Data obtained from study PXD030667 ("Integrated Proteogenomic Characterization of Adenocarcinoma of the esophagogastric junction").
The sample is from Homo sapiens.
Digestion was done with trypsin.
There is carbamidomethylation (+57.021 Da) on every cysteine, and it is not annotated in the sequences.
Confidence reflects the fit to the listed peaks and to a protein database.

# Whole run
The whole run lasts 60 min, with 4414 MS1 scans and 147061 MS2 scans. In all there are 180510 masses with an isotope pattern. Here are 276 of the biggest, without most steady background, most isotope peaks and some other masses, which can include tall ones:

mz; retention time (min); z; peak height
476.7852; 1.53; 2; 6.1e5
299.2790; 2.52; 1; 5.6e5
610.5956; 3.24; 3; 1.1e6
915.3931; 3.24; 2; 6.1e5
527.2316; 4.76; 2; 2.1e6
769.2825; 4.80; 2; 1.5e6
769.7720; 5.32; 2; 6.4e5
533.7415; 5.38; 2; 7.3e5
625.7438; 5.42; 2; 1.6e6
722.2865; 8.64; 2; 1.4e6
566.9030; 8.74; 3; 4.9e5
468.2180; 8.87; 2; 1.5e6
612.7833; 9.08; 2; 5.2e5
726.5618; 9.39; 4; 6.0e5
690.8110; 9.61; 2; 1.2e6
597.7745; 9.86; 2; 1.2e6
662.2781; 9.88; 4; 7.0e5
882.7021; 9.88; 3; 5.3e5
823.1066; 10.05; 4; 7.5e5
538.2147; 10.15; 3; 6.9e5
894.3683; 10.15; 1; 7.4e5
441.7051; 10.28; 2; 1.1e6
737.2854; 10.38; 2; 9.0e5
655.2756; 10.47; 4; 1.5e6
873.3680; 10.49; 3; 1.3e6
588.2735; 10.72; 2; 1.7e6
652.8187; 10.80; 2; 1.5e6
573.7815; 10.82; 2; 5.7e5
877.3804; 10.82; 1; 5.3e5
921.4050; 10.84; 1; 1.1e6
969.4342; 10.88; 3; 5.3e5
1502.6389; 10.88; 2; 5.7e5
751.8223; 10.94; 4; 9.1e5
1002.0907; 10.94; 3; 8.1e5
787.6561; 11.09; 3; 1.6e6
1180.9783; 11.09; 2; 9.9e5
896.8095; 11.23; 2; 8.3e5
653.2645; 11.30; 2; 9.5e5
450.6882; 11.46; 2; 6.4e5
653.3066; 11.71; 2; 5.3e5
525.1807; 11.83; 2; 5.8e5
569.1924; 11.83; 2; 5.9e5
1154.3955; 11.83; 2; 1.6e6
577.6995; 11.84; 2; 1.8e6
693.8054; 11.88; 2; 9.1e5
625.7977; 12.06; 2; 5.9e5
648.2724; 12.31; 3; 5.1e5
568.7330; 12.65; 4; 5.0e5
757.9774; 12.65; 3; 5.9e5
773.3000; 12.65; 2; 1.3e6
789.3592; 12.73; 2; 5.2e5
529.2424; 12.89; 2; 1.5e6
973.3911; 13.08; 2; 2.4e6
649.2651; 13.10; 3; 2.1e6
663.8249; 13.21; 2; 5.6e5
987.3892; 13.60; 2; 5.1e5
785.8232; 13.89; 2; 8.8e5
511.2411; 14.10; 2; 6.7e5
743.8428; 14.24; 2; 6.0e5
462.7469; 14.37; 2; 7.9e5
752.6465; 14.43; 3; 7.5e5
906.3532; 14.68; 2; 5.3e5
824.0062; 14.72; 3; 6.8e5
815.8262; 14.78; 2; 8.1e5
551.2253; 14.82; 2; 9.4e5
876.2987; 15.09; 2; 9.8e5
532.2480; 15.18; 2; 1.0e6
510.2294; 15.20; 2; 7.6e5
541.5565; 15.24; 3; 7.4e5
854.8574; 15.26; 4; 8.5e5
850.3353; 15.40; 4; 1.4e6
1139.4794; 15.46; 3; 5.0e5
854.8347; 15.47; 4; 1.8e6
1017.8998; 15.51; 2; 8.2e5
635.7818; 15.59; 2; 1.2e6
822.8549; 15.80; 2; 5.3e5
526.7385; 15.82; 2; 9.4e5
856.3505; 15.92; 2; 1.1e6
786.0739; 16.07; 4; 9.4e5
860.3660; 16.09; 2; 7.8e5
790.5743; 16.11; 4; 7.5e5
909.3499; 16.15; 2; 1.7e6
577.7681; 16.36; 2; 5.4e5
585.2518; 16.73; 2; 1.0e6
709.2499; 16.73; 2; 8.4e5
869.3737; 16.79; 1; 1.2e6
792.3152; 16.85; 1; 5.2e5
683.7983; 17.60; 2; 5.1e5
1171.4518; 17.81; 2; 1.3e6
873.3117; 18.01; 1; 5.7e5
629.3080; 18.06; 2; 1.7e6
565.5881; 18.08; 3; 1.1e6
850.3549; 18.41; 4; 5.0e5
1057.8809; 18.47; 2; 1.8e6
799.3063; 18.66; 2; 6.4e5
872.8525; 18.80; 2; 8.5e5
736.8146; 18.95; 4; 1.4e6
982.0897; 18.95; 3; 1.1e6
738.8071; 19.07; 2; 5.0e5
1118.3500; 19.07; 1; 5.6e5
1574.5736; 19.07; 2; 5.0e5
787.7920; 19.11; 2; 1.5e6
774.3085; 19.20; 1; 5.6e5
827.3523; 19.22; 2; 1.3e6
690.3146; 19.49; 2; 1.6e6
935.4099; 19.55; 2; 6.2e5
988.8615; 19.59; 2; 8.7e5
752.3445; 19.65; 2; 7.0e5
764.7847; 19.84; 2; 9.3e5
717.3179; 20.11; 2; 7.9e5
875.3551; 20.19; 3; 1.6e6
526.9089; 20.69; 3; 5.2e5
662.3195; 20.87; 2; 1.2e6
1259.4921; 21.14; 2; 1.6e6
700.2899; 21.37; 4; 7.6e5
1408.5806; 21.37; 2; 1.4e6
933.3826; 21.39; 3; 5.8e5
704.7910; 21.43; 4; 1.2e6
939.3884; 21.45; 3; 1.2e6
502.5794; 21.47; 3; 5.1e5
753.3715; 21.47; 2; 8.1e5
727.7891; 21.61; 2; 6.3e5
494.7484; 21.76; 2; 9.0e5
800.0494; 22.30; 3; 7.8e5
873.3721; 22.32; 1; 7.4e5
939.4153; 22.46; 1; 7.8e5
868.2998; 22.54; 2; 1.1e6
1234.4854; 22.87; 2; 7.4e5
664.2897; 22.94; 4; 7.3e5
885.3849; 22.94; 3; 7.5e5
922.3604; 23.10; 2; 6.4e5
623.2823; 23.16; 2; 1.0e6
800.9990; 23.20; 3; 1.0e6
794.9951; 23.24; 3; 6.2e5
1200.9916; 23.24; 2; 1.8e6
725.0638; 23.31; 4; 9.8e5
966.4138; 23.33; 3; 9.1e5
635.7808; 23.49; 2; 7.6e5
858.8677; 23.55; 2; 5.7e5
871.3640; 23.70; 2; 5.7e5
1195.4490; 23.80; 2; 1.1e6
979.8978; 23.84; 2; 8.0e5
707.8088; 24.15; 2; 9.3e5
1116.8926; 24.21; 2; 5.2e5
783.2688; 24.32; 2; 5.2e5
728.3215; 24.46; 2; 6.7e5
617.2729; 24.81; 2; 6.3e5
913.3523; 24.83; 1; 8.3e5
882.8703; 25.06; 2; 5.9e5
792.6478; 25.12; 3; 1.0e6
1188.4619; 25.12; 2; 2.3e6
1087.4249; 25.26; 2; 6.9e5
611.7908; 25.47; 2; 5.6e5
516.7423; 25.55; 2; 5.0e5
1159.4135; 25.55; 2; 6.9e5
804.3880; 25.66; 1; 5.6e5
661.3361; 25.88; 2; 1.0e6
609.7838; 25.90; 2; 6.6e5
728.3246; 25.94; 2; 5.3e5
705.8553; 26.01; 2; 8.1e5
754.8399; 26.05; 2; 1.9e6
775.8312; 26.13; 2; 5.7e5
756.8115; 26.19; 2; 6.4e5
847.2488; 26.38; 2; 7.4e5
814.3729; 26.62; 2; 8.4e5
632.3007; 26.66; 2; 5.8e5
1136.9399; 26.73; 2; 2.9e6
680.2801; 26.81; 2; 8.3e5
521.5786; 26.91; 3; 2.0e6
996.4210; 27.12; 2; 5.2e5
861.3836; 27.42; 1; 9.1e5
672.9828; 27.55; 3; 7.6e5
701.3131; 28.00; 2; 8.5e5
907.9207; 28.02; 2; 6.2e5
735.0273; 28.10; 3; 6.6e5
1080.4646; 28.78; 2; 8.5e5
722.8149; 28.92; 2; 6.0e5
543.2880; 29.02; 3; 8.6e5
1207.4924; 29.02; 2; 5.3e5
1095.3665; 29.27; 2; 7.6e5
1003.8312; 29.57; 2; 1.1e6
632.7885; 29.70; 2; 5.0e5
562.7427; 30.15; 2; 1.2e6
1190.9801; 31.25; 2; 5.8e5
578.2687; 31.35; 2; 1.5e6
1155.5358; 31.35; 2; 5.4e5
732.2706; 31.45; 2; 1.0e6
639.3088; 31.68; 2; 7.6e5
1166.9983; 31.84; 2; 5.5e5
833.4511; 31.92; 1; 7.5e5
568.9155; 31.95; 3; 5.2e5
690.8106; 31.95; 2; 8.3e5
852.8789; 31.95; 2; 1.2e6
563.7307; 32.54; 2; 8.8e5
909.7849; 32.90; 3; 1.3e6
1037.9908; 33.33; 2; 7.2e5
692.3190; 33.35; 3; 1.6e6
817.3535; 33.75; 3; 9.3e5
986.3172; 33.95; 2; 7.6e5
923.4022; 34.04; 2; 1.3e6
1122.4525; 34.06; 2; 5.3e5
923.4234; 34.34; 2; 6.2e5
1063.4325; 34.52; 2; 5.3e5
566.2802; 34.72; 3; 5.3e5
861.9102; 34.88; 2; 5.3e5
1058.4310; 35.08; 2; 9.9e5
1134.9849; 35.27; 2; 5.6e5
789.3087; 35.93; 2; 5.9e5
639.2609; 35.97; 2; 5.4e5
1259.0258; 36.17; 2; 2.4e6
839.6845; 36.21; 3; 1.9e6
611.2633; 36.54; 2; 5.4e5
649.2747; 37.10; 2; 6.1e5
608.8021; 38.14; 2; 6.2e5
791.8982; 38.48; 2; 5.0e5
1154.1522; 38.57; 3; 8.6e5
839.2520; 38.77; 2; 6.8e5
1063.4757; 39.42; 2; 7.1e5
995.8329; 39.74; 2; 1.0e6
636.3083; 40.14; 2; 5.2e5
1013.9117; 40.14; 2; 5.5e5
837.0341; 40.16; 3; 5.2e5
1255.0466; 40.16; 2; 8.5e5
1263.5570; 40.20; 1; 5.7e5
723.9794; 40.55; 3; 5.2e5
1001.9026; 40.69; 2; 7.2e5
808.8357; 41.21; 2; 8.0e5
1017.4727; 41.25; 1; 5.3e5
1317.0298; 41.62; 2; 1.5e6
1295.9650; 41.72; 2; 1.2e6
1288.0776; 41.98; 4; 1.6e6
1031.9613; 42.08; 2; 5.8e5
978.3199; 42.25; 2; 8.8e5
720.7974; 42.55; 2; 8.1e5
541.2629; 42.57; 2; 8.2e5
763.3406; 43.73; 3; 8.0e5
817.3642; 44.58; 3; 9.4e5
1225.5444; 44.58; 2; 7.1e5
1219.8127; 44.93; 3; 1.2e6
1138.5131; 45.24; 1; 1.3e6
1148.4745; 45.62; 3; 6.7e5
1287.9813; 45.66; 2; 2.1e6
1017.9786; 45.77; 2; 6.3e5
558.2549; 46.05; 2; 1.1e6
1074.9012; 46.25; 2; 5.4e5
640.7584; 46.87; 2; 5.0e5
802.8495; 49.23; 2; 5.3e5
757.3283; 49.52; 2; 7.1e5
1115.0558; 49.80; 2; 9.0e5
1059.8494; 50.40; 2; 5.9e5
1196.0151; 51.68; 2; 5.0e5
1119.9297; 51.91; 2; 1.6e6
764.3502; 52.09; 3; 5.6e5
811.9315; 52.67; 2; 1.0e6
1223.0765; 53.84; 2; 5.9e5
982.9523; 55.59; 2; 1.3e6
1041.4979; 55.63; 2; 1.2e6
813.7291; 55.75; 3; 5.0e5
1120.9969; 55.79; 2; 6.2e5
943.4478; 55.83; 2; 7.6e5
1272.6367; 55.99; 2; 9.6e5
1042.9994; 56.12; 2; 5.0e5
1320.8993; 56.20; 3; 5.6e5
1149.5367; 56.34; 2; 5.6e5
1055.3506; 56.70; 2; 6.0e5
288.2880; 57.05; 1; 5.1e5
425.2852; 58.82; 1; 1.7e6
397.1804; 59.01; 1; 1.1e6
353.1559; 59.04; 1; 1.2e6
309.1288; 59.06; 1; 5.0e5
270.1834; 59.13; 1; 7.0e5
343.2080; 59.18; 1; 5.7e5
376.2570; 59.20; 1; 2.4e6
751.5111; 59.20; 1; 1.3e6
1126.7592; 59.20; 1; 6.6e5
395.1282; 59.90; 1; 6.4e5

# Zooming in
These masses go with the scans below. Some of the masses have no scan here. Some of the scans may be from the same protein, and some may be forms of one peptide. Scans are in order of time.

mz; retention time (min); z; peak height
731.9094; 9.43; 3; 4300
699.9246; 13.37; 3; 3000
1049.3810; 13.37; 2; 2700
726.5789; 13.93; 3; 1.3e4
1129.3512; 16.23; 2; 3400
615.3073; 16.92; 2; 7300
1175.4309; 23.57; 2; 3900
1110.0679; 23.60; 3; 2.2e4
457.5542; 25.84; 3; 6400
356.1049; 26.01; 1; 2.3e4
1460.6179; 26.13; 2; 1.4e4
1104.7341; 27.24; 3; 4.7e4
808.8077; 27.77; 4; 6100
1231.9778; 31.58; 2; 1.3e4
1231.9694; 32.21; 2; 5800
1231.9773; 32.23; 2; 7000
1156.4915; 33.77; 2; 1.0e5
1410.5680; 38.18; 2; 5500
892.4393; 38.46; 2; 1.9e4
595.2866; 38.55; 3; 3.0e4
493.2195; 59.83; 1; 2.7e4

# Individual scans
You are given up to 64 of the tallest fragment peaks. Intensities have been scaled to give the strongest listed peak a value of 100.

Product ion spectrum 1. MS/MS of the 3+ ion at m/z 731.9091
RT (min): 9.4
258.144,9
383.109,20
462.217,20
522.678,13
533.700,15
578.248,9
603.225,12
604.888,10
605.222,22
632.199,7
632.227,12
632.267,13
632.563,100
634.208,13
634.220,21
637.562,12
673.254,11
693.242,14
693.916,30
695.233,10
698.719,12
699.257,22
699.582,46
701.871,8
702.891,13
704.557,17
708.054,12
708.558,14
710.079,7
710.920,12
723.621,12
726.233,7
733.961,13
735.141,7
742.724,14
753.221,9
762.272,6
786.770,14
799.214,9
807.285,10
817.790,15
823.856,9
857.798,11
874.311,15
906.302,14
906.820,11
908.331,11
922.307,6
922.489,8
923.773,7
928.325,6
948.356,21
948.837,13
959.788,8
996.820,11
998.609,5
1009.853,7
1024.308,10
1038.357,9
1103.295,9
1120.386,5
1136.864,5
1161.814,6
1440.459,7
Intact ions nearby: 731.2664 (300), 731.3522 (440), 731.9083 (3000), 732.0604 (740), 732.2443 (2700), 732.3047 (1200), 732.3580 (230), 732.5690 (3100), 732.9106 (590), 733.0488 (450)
Peak annotations: 258.144 y2-H2O, 462.217 y4, 634.208 y11++, 699.257 parent-H3PO4+++, 726.233 parent-NH3+++, 742.724 b13-H2O++, 799.214 b7, 807.285 y7, 857.798 y15++, 906.302 y16++, 922.307 y8, 959.788 b17++, 996.820 y17++, 1024.308 b18++
Top candidate: SNT(ph)PM(ox)GDKDDDDDDDADEK
Probability correct: 75%
Other candidates: S(ph)NTPM(ox)GDKDDDDDDDADEK 15%
Source protein: E3 ubiquitin-protein ligase UBR4 (UBR4, Q5T4S7)

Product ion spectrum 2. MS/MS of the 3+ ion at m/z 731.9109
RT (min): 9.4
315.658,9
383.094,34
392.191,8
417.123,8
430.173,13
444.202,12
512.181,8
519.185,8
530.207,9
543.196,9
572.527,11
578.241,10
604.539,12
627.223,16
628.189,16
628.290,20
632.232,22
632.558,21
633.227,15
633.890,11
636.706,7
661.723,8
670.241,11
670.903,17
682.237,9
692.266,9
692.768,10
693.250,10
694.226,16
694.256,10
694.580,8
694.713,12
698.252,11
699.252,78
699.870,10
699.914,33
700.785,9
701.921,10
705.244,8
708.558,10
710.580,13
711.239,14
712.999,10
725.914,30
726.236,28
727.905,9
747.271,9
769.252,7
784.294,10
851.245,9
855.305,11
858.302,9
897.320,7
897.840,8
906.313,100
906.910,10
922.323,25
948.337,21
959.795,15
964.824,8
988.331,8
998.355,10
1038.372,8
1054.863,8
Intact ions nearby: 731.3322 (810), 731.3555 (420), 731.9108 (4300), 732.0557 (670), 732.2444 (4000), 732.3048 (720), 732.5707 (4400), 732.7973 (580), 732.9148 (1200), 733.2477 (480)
Peak annotations: 383.094 b3, 417.123 internal DDDA, 444.202 y4-H2O, 519.185 y9++, 530.207 b10-H3PO4++, 628.189 b11-NH3++, 636.706 b11++, 692.266 y6, 694.226 b12++, 698.252 y12++, 699.252 parent-H3PO4+++, 710.580 parent-CH4SO+++, 725.914 parent-H2O+++, 726.236 parent-NH3+++, 784.294 y14++, 897.320 y16-H2O++, 906.313 y16++, 922.323 y8, 948.337 y17-NH3++, 959.795 b17++
Top candidate: S(ph)NTPM(ox)GDKDDDDDDDADEK
Probability correct: 70%
Other candidates: SNT(ph)PM(ox)GDKDDDDDDDADEK 20%
Source protein: E3 ubiquitin-protein ligase UBR4 (UBR4, Q5T4S7)

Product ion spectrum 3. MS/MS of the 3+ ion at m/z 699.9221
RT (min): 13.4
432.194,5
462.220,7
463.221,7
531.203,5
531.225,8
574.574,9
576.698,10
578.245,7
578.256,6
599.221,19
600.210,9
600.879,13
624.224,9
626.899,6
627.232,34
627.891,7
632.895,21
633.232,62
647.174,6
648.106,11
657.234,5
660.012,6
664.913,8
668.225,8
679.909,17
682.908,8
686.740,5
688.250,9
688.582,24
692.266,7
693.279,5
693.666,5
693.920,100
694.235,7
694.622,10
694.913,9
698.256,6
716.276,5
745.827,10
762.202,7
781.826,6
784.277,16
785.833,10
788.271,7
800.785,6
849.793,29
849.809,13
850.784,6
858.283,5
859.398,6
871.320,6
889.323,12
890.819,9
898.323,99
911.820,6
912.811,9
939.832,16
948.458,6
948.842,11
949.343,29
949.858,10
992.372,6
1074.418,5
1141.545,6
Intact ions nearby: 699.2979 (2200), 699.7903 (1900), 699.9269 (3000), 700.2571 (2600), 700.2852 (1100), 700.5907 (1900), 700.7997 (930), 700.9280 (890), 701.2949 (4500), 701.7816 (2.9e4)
Peak annotations: 462.220 y4, 531.225 b5, 576.698 y10++, 599.221 y16+++, 692.266 y6, 693.920 parent-H2O+++, 698.256 y12++, 784.277 y14++, 849.793 y15++, 889.323 y16-H2O++, 898.323 y16++, 911.820 b17++, 939.832 y17-H2O++, 948.842 y17++
Top candidate: SNTPMGDKDDDDDDDADEK
Probability correct: 99%
Source protein: E3 ubiquitin-protein ligase UBR4 (UBR4, Q5T4S7)

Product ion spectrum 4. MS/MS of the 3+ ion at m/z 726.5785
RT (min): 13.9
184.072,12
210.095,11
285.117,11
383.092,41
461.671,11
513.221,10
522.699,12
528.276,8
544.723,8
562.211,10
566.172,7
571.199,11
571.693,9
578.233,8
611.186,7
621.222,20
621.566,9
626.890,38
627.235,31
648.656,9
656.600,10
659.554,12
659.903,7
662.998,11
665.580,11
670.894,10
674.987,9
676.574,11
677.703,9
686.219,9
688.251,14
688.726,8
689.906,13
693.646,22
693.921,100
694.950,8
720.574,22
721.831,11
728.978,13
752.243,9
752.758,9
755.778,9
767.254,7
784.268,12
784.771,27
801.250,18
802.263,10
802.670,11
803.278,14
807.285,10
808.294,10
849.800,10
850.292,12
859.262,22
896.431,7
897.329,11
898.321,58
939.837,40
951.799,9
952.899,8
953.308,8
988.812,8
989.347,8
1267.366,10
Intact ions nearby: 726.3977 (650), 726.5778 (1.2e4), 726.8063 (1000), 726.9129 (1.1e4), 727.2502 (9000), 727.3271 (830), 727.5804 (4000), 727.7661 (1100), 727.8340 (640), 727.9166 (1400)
Against scan 3, this peptide measures about 79.97 Da heavier. The peaks in common include scan 3's y14++, y15++ and y16++. Shifted by that mass, divided by the ion's charge: that scan's b5 to 611.186, b17++ to 951.799.
Peak annotations: 184.072 b2-H3PO4, 285.117 b3-H3PO4, 383.092 b3, 461.671 y8++, 513.221 b5-H3PO4, 571.199 b10++, 611.186 b5, 677.703 b12-NH3++, 686.219 b12++, 693.921 parent-H3PO4+++, 720.574 parent-H2O+++, 755.778 y13++, 784.268 y14++, 801.250 b14++, 807.285 y7, 808.294 y7 isotope, 849.800 y15++, 898.321 y16++, 939.837 y17-H2O++, 951.799 b17++
Top candidate: S(ph)NTPMGDKDDDDDDDADEK
Probability correct: 75%
Other candidates: SNT(ph)PMGDKDDDDDDDADEK 20%
Source protein: E3 ubiquitin-protein ligase UBR4 (UBR4, Q5T4S7)

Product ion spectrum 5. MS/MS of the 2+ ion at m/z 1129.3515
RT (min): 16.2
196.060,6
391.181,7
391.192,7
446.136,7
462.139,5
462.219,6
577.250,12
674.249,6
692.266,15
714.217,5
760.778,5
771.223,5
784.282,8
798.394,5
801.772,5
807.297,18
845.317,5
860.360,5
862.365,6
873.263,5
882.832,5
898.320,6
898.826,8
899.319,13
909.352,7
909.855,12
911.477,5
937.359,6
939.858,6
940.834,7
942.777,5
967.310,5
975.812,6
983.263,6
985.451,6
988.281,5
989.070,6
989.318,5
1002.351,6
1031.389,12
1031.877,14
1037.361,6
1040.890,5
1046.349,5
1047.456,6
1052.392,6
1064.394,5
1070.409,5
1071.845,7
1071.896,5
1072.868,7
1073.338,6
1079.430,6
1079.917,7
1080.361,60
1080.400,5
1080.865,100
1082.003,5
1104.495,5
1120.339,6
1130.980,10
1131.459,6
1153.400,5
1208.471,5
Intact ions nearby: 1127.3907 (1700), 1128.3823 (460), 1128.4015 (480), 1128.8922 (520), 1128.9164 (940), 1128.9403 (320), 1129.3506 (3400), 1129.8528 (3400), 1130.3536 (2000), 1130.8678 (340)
Relative to scan 3, this peptide measures about 159.94 Da heavier. The peaks in common include scan 3's y4, y6, y14++ and y16++.
Peak annotations: 391.181 y3, 462.139 b4-H3PO4, 462.219 y4, 577.250 y5, 674.249 y6-H2O, 692.266 y6, 784.282 y14++, 807.297 y7, 898.320 y16++, 898.826 y16++ isotope, 939.858 y17-H3PO4++, 942.777 b17-H3PO4++, 983.263 b17-NH3++, 1037.361 y9, 1080.361 parent-H3PO4++, 1080.865 parent-H3PO4++ isotope, 1120.339 parent-H2O++
Top candidate: S(ph)NT(ph)PMGDKDDDDDDDADEK
Probability correct: 99%
Source protein: E3 ubiquitin-protein ligase UBR4 (UBR4, Q5T4S7)

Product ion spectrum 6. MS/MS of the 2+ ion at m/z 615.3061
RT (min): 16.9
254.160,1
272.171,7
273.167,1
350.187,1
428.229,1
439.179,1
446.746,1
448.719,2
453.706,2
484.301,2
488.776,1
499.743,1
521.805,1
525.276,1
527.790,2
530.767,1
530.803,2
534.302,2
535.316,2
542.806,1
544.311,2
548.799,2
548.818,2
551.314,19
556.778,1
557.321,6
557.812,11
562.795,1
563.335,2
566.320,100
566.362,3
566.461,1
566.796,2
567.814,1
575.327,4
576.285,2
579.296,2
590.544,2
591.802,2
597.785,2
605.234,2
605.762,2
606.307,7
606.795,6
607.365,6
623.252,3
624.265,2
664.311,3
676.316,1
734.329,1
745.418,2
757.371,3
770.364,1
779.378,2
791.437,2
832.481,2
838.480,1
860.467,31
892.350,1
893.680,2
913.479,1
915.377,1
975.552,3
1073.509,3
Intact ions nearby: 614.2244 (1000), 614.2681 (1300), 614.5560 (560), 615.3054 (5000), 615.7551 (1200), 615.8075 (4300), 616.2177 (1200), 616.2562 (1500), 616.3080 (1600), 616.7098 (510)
Peak annotations: 254.160 y2-H2O, 272.171 y2, 525.276 y5-H3PO4, 566.320 parent-H3PO4++, 606.307 parent-H2O++, 606.795 parent-NH3++, 607.365 b5, 623.252 y5, 838.480 y8-H3PO4, 860.467 b8-H3PO4, 1073.509 y9
Top candidate: RHVTLPSS(ph)PR
Probability correct: 98%
Source protein: E3 ubiquitin-protein ligase UBR4 (UBR4, Q5T4S7)

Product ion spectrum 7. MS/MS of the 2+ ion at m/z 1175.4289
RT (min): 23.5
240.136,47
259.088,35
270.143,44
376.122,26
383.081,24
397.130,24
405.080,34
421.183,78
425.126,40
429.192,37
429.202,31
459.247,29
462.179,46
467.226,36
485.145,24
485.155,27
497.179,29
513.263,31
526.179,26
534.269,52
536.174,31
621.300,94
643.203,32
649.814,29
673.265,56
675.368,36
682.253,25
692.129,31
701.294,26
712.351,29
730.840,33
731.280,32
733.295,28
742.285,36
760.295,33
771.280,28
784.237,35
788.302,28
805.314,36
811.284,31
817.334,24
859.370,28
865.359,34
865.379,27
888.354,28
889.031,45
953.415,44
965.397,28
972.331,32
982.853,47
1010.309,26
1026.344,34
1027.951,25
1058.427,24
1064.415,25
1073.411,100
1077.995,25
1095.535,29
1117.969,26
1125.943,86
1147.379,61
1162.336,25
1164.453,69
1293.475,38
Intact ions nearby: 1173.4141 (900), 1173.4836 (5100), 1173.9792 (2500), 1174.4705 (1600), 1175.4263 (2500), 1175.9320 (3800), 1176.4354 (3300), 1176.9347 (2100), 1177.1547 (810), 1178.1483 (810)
Peak annotations: 421.183 y3, 429.202 b4, 534.269 y4, 621.300 y5, 673.265 b6, 742.285 b7-H2O, 760.295 b7, 888.354 b8, 1164.453 y10-H3PO4, 1293.475 y11-H3PO4
Top candidate: AVEEEDSQAEDS(ph)DEDSLCNK
Probability correct: 98%
Source protein: E3 ubiquitin-protein ligase UBR4 (UBR4, Q5T4S7)

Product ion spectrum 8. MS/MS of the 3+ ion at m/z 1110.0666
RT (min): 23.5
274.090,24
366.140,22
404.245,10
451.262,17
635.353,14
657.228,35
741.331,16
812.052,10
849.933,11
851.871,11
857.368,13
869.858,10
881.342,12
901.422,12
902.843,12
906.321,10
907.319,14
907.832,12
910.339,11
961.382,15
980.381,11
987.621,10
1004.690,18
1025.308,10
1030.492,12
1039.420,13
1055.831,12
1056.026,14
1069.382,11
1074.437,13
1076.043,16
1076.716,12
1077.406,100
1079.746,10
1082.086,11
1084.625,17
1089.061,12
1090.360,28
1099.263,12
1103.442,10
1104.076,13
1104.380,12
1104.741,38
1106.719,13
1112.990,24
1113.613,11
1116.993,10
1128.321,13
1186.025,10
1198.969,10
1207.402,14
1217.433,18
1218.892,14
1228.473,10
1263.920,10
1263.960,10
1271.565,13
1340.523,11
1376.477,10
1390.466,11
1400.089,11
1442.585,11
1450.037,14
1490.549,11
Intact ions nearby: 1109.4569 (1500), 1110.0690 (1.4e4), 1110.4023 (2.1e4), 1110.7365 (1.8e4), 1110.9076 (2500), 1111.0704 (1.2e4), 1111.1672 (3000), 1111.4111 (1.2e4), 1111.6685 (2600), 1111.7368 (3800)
Peak annotations: 451.262 b4, 635.353 b6, 881.342 b14++, 906.321 y16++, 1077.406 parent-H3PO4+++, 1104.076 parent-H2O+++, 1104.380 parent-NH3+++, 1263.920 y21++, 1376.477 b23++, 1390.466 y24-H3PO4++
Top candidate: HVTLPSS(ph)PRS(ph)NT(ph)PM(ox)GDKDDDDDDDADEK
Probability correct: 25%
Source protein: E3 ubiquitin-protein ligase UBR4 (UBR4, Q5T4S7), if the peptide is right

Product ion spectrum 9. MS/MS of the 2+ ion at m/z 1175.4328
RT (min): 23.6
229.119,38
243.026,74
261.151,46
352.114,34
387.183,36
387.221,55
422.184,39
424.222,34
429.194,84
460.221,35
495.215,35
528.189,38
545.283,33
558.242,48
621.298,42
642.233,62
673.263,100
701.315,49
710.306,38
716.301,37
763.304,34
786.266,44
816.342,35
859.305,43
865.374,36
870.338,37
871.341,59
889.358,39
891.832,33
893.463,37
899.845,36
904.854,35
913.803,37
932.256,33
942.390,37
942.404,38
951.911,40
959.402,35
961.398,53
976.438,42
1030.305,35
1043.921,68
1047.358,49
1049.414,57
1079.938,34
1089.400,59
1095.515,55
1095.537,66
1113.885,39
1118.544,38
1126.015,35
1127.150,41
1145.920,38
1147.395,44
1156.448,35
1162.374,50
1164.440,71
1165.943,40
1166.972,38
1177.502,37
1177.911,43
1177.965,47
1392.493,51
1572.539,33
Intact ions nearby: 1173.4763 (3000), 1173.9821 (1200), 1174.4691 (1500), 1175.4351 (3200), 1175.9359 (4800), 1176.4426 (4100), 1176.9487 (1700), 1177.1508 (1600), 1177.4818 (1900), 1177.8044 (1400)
Same precursor as scan 7 and at about the same time. The peaks in common include scan 7's b4, b6 and y5.
Peak annotations: 261.151 y2, 429.194 b4, 558.242 b5, 621.298 y5, 673.263 b6, 865.374 y7, 870.338 b8-H2O, 871.341 b8-NH3, 959.402 b9, 1049.414 y9-H3PO4, 1147.395 y9, 1164.440 y10-H3PO4, 1572.539 y13-H2O
Top candidate: AVEEEDSQAEDS(ph)DEDSLCNK
Probability correct: 60%
Other candidates: AVEEEDSQAEDSDEDS(ph)LCNK 25%
Source protein: E3 ubiquitin-protein ligase UBR4 (UBR4, Q5T4S7)

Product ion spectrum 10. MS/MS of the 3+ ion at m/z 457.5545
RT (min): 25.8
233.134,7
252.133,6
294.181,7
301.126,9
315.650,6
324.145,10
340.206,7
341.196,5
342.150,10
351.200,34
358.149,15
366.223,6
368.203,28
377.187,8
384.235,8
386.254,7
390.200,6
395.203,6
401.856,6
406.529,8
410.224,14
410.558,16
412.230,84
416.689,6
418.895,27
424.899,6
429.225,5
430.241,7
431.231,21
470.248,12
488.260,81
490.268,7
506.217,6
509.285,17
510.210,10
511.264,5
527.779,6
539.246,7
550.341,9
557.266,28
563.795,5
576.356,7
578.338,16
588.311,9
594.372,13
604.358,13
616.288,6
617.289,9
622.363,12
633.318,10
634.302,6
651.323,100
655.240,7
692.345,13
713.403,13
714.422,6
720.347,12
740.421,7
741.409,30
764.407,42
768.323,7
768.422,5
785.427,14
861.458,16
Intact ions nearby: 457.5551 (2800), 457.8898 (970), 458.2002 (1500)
Peak annotations: 294.181 y2, 301.126 internal YH, 351.200 y3, 358.149 internal YHG, 412.230 b4-H3PO4, 424.899 parent-H3PO4+++, 431.231 y7++, 470.248 y4-H2O, 488.260 y4, 509.285 b5-H3PO4, 510.210 b4, 511.264 internal PLYH, 539.246 b9++, 563.795 b10-H3PO4++, 622.363 b6-H3PO4, 634.302 y5-NH3, 651.323 y5, 692.345 a6, 720.347 b6, 764.407 y6, 785.427 b7-H3PO4, 861.458 y7
Top candidate: RAT(ph)TPLYHGFK
Probability correct: 55%
Other candidates: RATT(ph)PLYHGFK 40%
Source protein: E3 ubiquitin-protein ligase UBR4 (UBR4, Q5T4S7)

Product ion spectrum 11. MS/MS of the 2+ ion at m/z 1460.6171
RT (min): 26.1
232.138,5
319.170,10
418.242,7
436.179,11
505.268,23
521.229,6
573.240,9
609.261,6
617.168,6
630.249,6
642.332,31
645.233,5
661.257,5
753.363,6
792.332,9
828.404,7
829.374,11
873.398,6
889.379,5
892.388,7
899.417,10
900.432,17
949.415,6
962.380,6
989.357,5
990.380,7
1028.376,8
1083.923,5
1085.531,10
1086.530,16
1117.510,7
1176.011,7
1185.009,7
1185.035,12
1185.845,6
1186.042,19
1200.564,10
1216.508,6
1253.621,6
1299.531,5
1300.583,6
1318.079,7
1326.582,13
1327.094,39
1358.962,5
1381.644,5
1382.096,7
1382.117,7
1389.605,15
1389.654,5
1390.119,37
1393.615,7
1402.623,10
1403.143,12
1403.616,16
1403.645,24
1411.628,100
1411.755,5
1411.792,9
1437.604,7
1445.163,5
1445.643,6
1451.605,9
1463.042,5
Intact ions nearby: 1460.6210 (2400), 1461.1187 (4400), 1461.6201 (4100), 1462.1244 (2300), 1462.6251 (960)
Peak annotations: 232.138 y2, 319.170 y3, 418.242 y4, 505.268 y5, 642.332 y6, 753.363 y7-H2O, 792.332 b9-H3PO4, 828.404 y8, 899.417 y9, 989.357 b10, 1028.376 b11-H2O, 1085.531 y11, 1176.011 y26-H2O++, 1185.035 y26++, 1200.564 y12, 1318.079 y29-NH3++, 1326.582 y29++, 1327.094 y29++ isotope, 1411.628 parent-H3PO4++, 1451.605 parent-H2O++
Top candidate: TS(ph)PADHGGSVGSESGGSAVDSVAGEHSVSGR
Probability correct: 65%
Other candidates: T(ph)SPADHGGSVGSESGGSAVDSVAGEHSVSGR 5%; TSPADHGGS(ph)VGSESGGSAVDSVAGEHSVSGR 5%
Source protein: E3 ubiquitin-protein ligase UBR4 (UBR4, Q5T4S7), if the peptide is right

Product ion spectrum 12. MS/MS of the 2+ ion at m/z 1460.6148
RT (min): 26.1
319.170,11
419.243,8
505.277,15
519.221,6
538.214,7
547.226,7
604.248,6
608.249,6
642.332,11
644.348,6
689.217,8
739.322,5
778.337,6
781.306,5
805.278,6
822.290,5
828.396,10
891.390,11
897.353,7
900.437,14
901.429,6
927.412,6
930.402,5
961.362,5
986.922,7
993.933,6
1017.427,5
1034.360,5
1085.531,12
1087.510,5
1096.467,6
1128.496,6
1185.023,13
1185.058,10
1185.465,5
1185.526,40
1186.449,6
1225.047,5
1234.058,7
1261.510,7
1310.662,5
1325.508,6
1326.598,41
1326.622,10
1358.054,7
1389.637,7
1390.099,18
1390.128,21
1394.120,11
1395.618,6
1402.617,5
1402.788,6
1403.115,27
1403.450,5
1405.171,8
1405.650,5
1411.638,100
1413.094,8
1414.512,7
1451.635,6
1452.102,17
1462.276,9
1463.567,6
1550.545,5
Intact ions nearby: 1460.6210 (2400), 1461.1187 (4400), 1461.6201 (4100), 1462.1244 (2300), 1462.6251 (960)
Peak annotations: 319.170 y3, 505.277 y5, 642.332 y6, 689.217 b6, 828.396 y8, 891.390 b10-H3PO4, 1085.531 y11, 1185.023 y26++, 1234.058 y27-NH3++, 1326.598 y29++, 1411.638 parent-H3PO4++, 1451.635 parent-H2O++, 1452.102 parent-NH3++, 1463.567 b16, 1550.545 b17
Top candidate: TS(ph)PADHGGSVGSESGGSAVDSVAGEHSVSGR
Probability correct: 80%
Other candidates: T(ph)SPADHGGSVGSESGGSAVDSVAGEHSVSGR 10%
Source protein: E3 ubiquitin-protein ligase UBR4 (UBR4, Q5T4S7)

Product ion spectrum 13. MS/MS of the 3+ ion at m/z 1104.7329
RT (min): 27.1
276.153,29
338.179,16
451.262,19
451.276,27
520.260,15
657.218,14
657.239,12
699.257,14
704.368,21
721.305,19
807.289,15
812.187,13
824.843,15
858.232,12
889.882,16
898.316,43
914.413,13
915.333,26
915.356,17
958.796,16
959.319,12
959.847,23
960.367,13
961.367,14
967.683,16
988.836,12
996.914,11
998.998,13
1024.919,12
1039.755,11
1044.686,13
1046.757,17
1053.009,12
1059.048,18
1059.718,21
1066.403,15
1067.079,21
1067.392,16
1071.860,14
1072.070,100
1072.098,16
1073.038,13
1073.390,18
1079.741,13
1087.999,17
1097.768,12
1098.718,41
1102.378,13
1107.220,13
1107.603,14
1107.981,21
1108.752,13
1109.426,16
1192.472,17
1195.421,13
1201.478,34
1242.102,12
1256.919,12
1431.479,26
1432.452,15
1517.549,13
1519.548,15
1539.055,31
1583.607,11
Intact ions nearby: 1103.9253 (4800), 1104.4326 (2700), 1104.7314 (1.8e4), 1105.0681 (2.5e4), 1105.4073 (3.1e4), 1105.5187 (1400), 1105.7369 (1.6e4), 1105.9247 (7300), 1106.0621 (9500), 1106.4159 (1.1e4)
Peak annotations: 276.153 y2, 338.179 b3, 451.262 b4, 704.368 b7-H3PO4, 807.289 y7, 898.316 y16++, 988.836 y17++, 1059.048 y27+++, 1072.070 parent-H3PO4+++, 1098.718 parent-H2O+++, 1431.479 y24++, 1517.549 b12, 1539.055 y27-H3PO4++
Top candidate: HVTLPSS(ph)PRS(ph)NT(ph)PMGDKDDDDDDDADEK
Probability correct: 35%
Other candidates: HVTLPS(ph)S(ph)PRS(ph)NTPMGDKDDDDDDDADEK 10%; HVTLPS(ph)SPRS(ph)NT(ph)PMGDKDDDDDDDADEK 5%; HVTLPS(ph)S(ph)PRSNT(ph)PMGDKDDDDDDDADEK 5%
Source protein: E3 ubiquitin-protein ligase UBR4 (UBR4, Q5T4S7), if the peptide is right

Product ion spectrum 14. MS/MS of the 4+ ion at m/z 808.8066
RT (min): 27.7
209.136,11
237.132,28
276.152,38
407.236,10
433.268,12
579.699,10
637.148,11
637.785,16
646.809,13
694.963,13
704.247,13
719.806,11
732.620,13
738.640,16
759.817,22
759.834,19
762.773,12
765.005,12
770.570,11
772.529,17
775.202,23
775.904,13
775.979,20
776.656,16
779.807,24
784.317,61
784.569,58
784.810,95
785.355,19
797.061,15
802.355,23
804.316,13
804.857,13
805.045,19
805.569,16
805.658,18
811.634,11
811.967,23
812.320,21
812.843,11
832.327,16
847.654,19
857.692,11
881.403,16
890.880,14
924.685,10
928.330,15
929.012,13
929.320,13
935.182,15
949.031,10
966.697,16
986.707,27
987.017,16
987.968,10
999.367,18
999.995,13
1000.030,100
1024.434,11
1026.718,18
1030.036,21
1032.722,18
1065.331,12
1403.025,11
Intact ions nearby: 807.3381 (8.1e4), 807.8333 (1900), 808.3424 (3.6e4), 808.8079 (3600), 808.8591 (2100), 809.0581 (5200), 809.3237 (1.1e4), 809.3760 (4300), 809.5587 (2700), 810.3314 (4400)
Peak annotations: 209.136 a2, 237.132 b2, 276.152 y2, 732.620 b19+++, 784.317 parent-H3PO4++++, 784.569 parent-H3PO4++++ isotope, 802.355 b7, 804.316 parent-H2O++++, 847.654 b22+++, 999.367 y26+++
Top candidate: HVTLPSS(ph)PRSNT(ph)PMGDKDDDDDDDADEK
Probability correct: 15%
Other candidates: HVT(ph)LPSSPRSNT(ph)PMGDKDDDDDDDADEK 10%; HVTLPS(ph)SPRSNT(ph)PMGDKDDDDDDDADEK 5%; HVT(ph)LPSS(ph)PRSNTPMGDKDDDDDDDADEK 5%
Source protein: E3 ubiquitin-protein ligase UBR4 (UBR4, Q5T4S7), if the peptide is right

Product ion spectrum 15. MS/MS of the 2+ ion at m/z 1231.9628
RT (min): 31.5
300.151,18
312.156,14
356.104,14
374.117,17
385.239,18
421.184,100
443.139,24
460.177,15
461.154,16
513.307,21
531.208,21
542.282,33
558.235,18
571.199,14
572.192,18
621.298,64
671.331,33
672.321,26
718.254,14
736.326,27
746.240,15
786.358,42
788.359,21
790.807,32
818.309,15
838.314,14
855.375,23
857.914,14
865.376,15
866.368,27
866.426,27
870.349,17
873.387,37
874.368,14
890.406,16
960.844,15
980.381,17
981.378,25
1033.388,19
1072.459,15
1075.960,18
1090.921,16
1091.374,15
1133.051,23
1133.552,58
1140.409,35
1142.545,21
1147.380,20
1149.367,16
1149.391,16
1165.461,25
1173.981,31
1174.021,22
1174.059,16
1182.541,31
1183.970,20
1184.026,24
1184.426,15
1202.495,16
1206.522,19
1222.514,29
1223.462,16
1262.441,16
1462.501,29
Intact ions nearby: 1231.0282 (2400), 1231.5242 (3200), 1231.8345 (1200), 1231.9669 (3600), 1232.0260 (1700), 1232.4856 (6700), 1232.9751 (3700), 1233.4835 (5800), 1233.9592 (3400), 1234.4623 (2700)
Compared with scan 7, the neutral mass is about 113.07 Da heavier. Recurring here: that scan's y3 and y5. Moved by the same mass: scan 7's b4 to 542.282 (b5 here).
Peak annotations: 374.117 internal EED, 421.184 y3, 461.154 internal EEDS, 542.282 b5, 621.298 y5, 671.331 b6, 736.326 y6, 786.358 b7, 855.375 b8-H2O, 865.376 y7, 873.387 b8, 980.381 y8, 1072.459 b10, 1090.921 y19-H3PO4++, 1147.380 y9, 1223.462 parent-NH3++, 1262.441 y10, 1462.501 y12
Top candidate: LAVEEEDSQAEDS(ph)DEDSLCNK
Probability correct: 98%
Source protein: E3 ubiquitin-protein ligase UBR4 (UBR4, Q5T4S7)

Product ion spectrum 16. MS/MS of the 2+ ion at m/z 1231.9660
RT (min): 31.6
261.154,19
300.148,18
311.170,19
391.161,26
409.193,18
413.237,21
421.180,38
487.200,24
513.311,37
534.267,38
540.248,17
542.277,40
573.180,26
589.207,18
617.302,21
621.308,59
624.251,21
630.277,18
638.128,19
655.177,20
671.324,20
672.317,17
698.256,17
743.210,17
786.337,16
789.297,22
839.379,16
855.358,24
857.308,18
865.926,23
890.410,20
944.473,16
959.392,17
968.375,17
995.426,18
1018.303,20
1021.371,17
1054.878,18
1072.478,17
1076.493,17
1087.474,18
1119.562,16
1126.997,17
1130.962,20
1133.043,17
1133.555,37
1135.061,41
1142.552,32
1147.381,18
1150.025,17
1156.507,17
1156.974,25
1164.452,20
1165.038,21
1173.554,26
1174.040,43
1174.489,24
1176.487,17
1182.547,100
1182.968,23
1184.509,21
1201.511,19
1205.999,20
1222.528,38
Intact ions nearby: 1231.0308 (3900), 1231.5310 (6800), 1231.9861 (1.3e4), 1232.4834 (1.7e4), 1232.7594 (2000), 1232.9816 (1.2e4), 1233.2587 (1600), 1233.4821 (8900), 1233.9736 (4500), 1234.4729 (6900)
Same precursor as scan 15 and at about the same time. Shared peaks include that scan's b5, b6, b10, y3, y5 and y9.
Peak annotations: 261.154 y2, 413.237 b4, 421.180 y3, 487.200 internal VEEE, 534.267 y4, 542.277 b5, 621.308 y5, 671.324 b6, 786.337 b7, 855.358 b8-H2O, 1072.478 b10, 1147.381 y9, 1164.452 y10-H3PO4, 1182.968 parent-H3PO4++, 1184.509 b11-NH3, 1201.511 b11
Top candidate: LAVEEEDSQAEDS(ph)DEDSLCNK
Probability correct: 85%
Other candidates: LAVEEEDSQAEDSDEDS(ph)LCNK 15%
Source protein: E3 ubiquitin-protein ligase UBR4 (UBR4, Q5T4S7)

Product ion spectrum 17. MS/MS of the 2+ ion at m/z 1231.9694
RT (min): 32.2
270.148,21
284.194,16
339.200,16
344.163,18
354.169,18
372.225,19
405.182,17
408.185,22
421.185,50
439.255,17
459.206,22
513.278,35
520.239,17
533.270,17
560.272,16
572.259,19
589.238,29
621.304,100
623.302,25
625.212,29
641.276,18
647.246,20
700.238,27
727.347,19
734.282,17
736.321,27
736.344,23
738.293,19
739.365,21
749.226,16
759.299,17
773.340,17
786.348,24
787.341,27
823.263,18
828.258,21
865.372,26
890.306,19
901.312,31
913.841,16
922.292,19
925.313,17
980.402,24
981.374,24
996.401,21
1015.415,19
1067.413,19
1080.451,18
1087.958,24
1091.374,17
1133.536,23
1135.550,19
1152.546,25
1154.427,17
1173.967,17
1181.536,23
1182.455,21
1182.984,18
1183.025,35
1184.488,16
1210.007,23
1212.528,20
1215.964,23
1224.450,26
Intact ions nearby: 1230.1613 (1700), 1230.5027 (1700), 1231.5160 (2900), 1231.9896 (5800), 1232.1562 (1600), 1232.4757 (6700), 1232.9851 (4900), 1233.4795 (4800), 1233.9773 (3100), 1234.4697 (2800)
Same precursor as scan 16. A modification may sit on another residue here, which would move the fragments between the two sites. Shared peaks include that scan's b7, y3 and y5.
Peak annotations: 284.194 b3, 421.185 y3, 621.304 y5, 647.246 y11-H2O++, 736.321 y6, 786.348 b7, 865.372 y7, 980.402 y8, 1067.413 y9, 1182.455 y10, 1182.984 parent-H3PO4++
Top candidate: LAVEEEDS(ph)QAEDSDEDSLCNK
Probability correct: 90%
Source protein: E3 ubiquitin-protein ligase UBR4 (UBR4, Q5T4S7)

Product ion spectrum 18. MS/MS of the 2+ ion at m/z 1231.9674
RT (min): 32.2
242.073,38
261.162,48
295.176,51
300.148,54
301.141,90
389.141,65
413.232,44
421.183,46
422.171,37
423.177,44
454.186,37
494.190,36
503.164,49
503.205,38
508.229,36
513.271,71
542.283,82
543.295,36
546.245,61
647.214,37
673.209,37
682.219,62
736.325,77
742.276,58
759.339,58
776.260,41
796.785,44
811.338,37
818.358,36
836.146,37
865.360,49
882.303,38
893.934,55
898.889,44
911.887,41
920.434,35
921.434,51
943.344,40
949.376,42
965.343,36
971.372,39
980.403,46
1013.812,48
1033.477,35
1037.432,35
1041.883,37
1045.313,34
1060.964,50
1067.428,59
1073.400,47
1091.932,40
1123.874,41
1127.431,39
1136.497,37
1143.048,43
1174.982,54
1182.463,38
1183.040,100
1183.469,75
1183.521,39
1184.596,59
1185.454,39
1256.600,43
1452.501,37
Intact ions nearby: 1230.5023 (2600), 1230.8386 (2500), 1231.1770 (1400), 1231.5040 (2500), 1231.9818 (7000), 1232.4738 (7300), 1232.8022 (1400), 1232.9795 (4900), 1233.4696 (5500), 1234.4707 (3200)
Same precursor as scan 16. A modification may sit on another residue here, which would move the fragments between the two sites. Shared peaks include that scan's b4, b5 and y3.
Peak annotations: 413.232 b4, 421.183 y3, 542.283 b5, 736.325 y6, 865.360 y7, 980.403 y8, 1067.428 y9, 1182.463 y10, 1183.521 b11-H3PO4
Top candidate: LAVEEEDS(ph)QAEDSDEDSLCNK
Probability correct: 90%
Source protein: E3 ubiquitin-protein ligase UBR4 (UBR4, Q5T4S7)

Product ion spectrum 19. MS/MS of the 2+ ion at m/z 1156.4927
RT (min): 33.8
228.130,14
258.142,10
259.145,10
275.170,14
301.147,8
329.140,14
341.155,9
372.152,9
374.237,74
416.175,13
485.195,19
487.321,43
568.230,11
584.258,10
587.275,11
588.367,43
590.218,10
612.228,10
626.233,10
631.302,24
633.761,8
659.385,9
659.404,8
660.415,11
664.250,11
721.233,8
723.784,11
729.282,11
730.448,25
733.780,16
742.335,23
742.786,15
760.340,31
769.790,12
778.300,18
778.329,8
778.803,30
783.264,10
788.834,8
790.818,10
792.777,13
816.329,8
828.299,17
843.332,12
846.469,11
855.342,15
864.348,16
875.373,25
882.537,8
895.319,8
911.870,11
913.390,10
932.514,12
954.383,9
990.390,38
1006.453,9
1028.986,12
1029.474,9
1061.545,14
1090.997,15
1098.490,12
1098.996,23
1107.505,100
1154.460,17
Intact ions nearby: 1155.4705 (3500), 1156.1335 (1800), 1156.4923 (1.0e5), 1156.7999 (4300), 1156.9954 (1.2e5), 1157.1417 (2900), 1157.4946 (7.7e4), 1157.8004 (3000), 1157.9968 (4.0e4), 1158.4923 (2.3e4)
Peak annotations: 258.142 y2-NH3, 275.170 y2, 329.140 b4-H3PO4, 374.237 y3, 416.175 b5-H3PO4, 487.321 y4, 588.367 y5, 626.233 b11++, 631.302 b7-H3PO4, 659.404 y6, 729.282 b7, 730.448 y7, 742.786 b14-H3PO4++, 760.340 b8-H3PO4, 778.300 b15-H3PO4++, 778.803 b15-H3PO4++ isotope, 783.264 b14-NH3++, 864.348 b17-H3PO4++, 875.373 b9-H3PO4, 932.514 y9, 990.390 b10-H3PO4, 1061.545 y10, 1107.505 parent-H3PO4++
Top candidate: T(ph)GSTSSKEDDYESDAATIVQK
Probability correct: 35%
Other candidates: TGSTS(ph)SKEDDYESDAATIVQK 25%; TGSTSS(ph)KEDDYESDAATIVQK 20%; TGST(ph)SSKEDDYESDAATIVQK 10%
Source protein: E3 ubiquitin-protein ligase UBR4 (UBR4, Q5T4S7)

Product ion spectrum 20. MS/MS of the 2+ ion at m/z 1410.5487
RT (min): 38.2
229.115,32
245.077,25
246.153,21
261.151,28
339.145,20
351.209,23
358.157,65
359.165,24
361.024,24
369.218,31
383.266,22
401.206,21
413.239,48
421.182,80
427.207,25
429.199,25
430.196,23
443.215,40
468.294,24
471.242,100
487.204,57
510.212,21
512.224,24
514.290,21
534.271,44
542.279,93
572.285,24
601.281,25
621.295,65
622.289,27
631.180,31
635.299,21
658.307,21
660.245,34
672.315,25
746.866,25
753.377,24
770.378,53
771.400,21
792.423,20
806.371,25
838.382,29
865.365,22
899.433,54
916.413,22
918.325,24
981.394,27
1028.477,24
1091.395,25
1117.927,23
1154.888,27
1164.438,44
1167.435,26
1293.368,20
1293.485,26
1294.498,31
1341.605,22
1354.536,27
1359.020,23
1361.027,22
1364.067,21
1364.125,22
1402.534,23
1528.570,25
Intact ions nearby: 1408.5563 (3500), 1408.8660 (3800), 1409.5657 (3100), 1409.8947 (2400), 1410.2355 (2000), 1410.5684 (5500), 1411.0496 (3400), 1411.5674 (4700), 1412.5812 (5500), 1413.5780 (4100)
Relative to scan 17, this peptide measures about 357.16 Da heavier. Recurring here: scan 17's y3, y5 and y7.
Peak annotations: 229.115 b2, 261.151 y2, 358.157 b3, 413.239 internal ELAV, 421.182 y3, 471.242 b4, 534.271 y4, 542.279 b5, 621.295 y5, 770.378 b7, 865.365 y7, 899.433 b8, 1028.477 b9, 1164.438 y10-H3PO4, 1293.485 y11-H3PO4, 1294.498 y11-H3PO4 isotope, 1361.027 y23++
Top candidate: VEELAVEEEDSQAEDS(ph)DEDSLCNK
Probability correct: 99%
Source protein: E3 ubiquitin-protein ligase UBR4 (UBR4, Q5T4S7)

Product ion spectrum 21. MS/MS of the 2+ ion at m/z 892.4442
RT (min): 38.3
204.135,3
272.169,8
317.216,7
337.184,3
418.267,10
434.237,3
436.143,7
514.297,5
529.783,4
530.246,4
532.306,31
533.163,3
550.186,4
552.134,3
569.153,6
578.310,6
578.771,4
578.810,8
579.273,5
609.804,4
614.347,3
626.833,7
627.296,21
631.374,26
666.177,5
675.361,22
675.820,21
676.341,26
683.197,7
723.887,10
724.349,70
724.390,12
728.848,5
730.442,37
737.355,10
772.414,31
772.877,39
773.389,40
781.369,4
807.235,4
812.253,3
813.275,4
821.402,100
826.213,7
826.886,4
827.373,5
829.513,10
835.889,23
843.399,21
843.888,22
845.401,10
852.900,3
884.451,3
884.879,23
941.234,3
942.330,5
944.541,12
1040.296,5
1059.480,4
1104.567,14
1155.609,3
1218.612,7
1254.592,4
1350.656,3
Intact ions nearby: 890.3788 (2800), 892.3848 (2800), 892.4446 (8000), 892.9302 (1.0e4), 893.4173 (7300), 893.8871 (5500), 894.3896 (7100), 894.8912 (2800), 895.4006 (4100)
Peak annotations: 272.169 y2, 337.184 b4, 434.237 b5, 529.783 y10-H3PO4++, 530.246 y9++, 578.310 y11-H3PO4++, 578.771 y10++, 578.810 y11-H3PO4++ isotope, 579.273 y10++ isotope, 626.833 y12-H3PO4++, 627.296 y11++, 675.361 y13-H3PO4++, 675.820 y12++, 723.887 y14-H3PO4++, 724.349 y13++, 724.390 y14-H3PO4++ isotope, 772.414 y15-H3PO4++, 772.877 y14++, 821.402 y15++, 1059.480 y9, 1155.609 y11-H3PO4
Top candidate: AAPPPPPPPPPLESS(ph)PR
Probability correct: 80%
Other candidates: AAPPPPPPPPPLES(ph)SPR 20%
Source protein: E3 ubiquitin-protein ligase UBR4 (UBR4, Q5T4S7)

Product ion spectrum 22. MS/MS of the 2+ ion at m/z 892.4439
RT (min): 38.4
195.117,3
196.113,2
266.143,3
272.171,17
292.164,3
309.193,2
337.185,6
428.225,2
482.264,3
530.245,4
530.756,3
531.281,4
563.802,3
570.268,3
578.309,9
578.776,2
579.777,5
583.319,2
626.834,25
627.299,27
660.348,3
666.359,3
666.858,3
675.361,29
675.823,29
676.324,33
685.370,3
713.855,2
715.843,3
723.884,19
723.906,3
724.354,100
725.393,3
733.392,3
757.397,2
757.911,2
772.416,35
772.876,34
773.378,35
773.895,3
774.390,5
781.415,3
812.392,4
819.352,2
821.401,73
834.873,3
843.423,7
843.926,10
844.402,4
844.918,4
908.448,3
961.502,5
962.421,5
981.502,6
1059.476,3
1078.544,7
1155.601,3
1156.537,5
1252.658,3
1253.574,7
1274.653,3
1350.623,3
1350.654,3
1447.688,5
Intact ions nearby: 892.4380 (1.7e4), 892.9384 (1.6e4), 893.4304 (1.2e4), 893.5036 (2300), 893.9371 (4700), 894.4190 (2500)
Peak annotations: 272.171 y2, 292.164 internal PPP, 309.193 a4, 337.185 b4, 428.225 y4-H3PO4, 530.245 y9++, 570.268 y10-NH3++, 578.309 y11-H3PO4++, 578.776 y10++, 583.319 internal PPPPPP, 626.834 y12-H3PO4++, 627.299 y11++, 675.361 y13-H3PO4++, 675.823 y12++, 676.324 y12++ isotope, 715.843 y13-NH3++, 723.884 y14-H3PO4++, 724.354 y13++, 725.393 b8, 772.416 y15-H3PO4++, 772.876 y14++, 773.378 y14++ isotope, 812.392 y15-H2O++, 821.401 y15++, 961.502 y9-H3PO4, 962.421 y8, 1059.476 y9, 1155.601 y11-H3PO4, 1156.537 y10, 1252.658 y12-H3PO4, 1253.574 y11, 1350.654 y12, 1447.688 y13
Top candidate: AAPPPPPPPPPLESS(ph)PR
Probability correct: 90%
Other candidates: AAPPPPPPPPPLES(ph)SPR 10%
Source protein: E3 ubiquitin-protein ligase UBR4 (UBR4, Q5T4S7)

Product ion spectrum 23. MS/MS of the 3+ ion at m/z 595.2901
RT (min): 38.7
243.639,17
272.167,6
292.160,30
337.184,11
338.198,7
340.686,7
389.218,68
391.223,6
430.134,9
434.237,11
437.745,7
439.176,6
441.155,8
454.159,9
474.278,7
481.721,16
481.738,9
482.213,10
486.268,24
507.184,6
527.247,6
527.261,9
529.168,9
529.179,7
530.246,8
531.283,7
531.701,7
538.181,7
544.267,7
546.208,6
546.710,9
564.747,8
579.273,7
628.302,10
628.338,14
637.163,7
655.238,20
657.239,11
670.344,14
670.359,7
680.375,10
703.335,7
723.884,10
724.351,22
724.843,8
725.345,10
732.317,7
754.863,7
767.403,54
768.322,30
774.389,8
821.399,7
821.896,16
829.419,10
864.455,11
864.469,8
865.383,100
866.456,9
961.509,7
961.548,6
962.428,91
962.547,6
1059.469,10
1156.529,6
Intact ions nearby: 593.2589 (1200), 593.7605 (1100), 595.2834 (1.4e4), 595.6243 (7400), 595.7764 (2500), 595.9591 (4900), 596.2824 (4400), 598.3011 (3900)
The same neutral mass as scan 22, at another charge and at about the same time. Recurring here: that scan's b4, y2, y8, y9, y9++, y10, y13++ and y15++.
Peak annotations: 272.167 y2, 337.184 b4, 389.218 internal PPPP, 434.237 b5, 439.176 y3, 481.721 y8++, 486.268 internal PPPPP, 530.246 y9++, 531.283 b6, 628.338 b7, 655.238 y5, 670.359 y6-H3PO4, 723.884 y14-H3PO4++, 724.351 y13++, 767.403 y7-H3PO4, 768.322 y6, 821.399 y15++, 864.455 y8-H3PO4, 865.383 y7, 961.509 y9-H3PO4, 962.428 y8, 1059.469 y9, 1156.529 y10
Top candidate: AAPPPPPPPPPLESS(ph)PR
Probability correct: 75%
Other candidates: AAPPPPPPPPPLES(ph)SPR 25%
Source protein: E3 ubiquitin-protein ligase UBR4 (UBR4, Q5T4S7)

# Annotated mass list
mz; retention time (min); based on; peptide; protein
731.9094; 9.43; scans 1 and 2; SNT(ph)PM(ox)GDKDDDDDDDADEK (site uncertain); UBR4
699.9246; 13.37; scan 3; SNTPMGDKDDDDDDDADEK; UBR4
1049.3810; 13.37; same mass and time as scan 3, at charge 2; SNTPMGDKDDDDDDDADEK; UBR4
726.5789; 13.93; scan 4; S(ph)NTPMGDKDDDDDDDADEK (site uncertain); UBR4
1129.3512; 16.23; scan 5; S(ph)NT(ph)PMGDKDDDDDDDADEK; UBR4
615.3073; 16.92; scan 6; RHVTLPSS(ph)PR; UBR4
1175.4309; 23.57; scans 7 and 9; AVEEEDSQAEDS(ph)DEDSLCNK; UBR4
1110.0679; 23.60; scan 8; HVTLPSS(ph)PRS(ph)NT(ph)PM(ox)GDKDDDDDDDADEK (only a guess); UBR4, if the peptide is right
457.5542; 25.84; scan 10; RAT(ph)TPLYHGFK (site uncertain); UBR4
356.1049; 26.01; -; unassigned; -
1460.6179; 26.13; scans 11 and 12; TS(ph)PADHGGSVGSESGGSAVDSVAGEHSVSGR (site uncertain); UBR4
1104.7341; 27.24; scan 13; HVTLPSS(ph)PRS(ph)NT(ph)PMGDKDDDDDDDADEK (only a guess); UBR4, if the peptide is right
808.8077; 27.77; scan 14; HVTLPSS(ph)PRSNT(ph)PMGDKDDDDDDDADEK (only a guess); UBR4, if the peptide is right
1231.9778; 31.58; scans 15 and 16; LAVEEEDSQAEDS(ph)DEDSLCNK; UBR4
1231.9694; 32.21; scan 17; LAVEEEDS(ph)QAEDSDEDSLCNK; UBR4
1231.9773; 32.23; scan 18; LAVEEEDS(ph)QAEDSDEDSLCNK; UBR4
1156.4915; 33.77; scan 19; T(ph)GSTSSKEDDYESDAATIVQK (site uncertain); UBR4
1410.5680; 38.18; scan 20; VEELAVEEEDSQAEDS(ph)DEDSLCNK; UBR4
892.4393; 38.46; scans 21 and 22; AAPPPPPPPPPLESS(ph)PR (site uncertain); UBR4
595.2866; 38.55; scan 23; AAPPPPPPPPPLESS(ph)PR (site uncertain); UBR4
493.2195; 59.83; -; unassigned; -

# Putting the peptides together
- Scans 1, 2, 3, 4, 5, 6, 7, 9, 10, 12, 15, 16, 17, 18, 19, 20, 21, 22 and 23: 9 peptides of E3 ubiquitin-protein ligase UBR4 (UBR4, Q5T4S7). These scans cover residues 360-380, 606-622, 902-912, 1637-1660, 2712-2740 and 2884-2914 of its 5183 residues. Scans 8, 11, 13 and 14 may belong here too.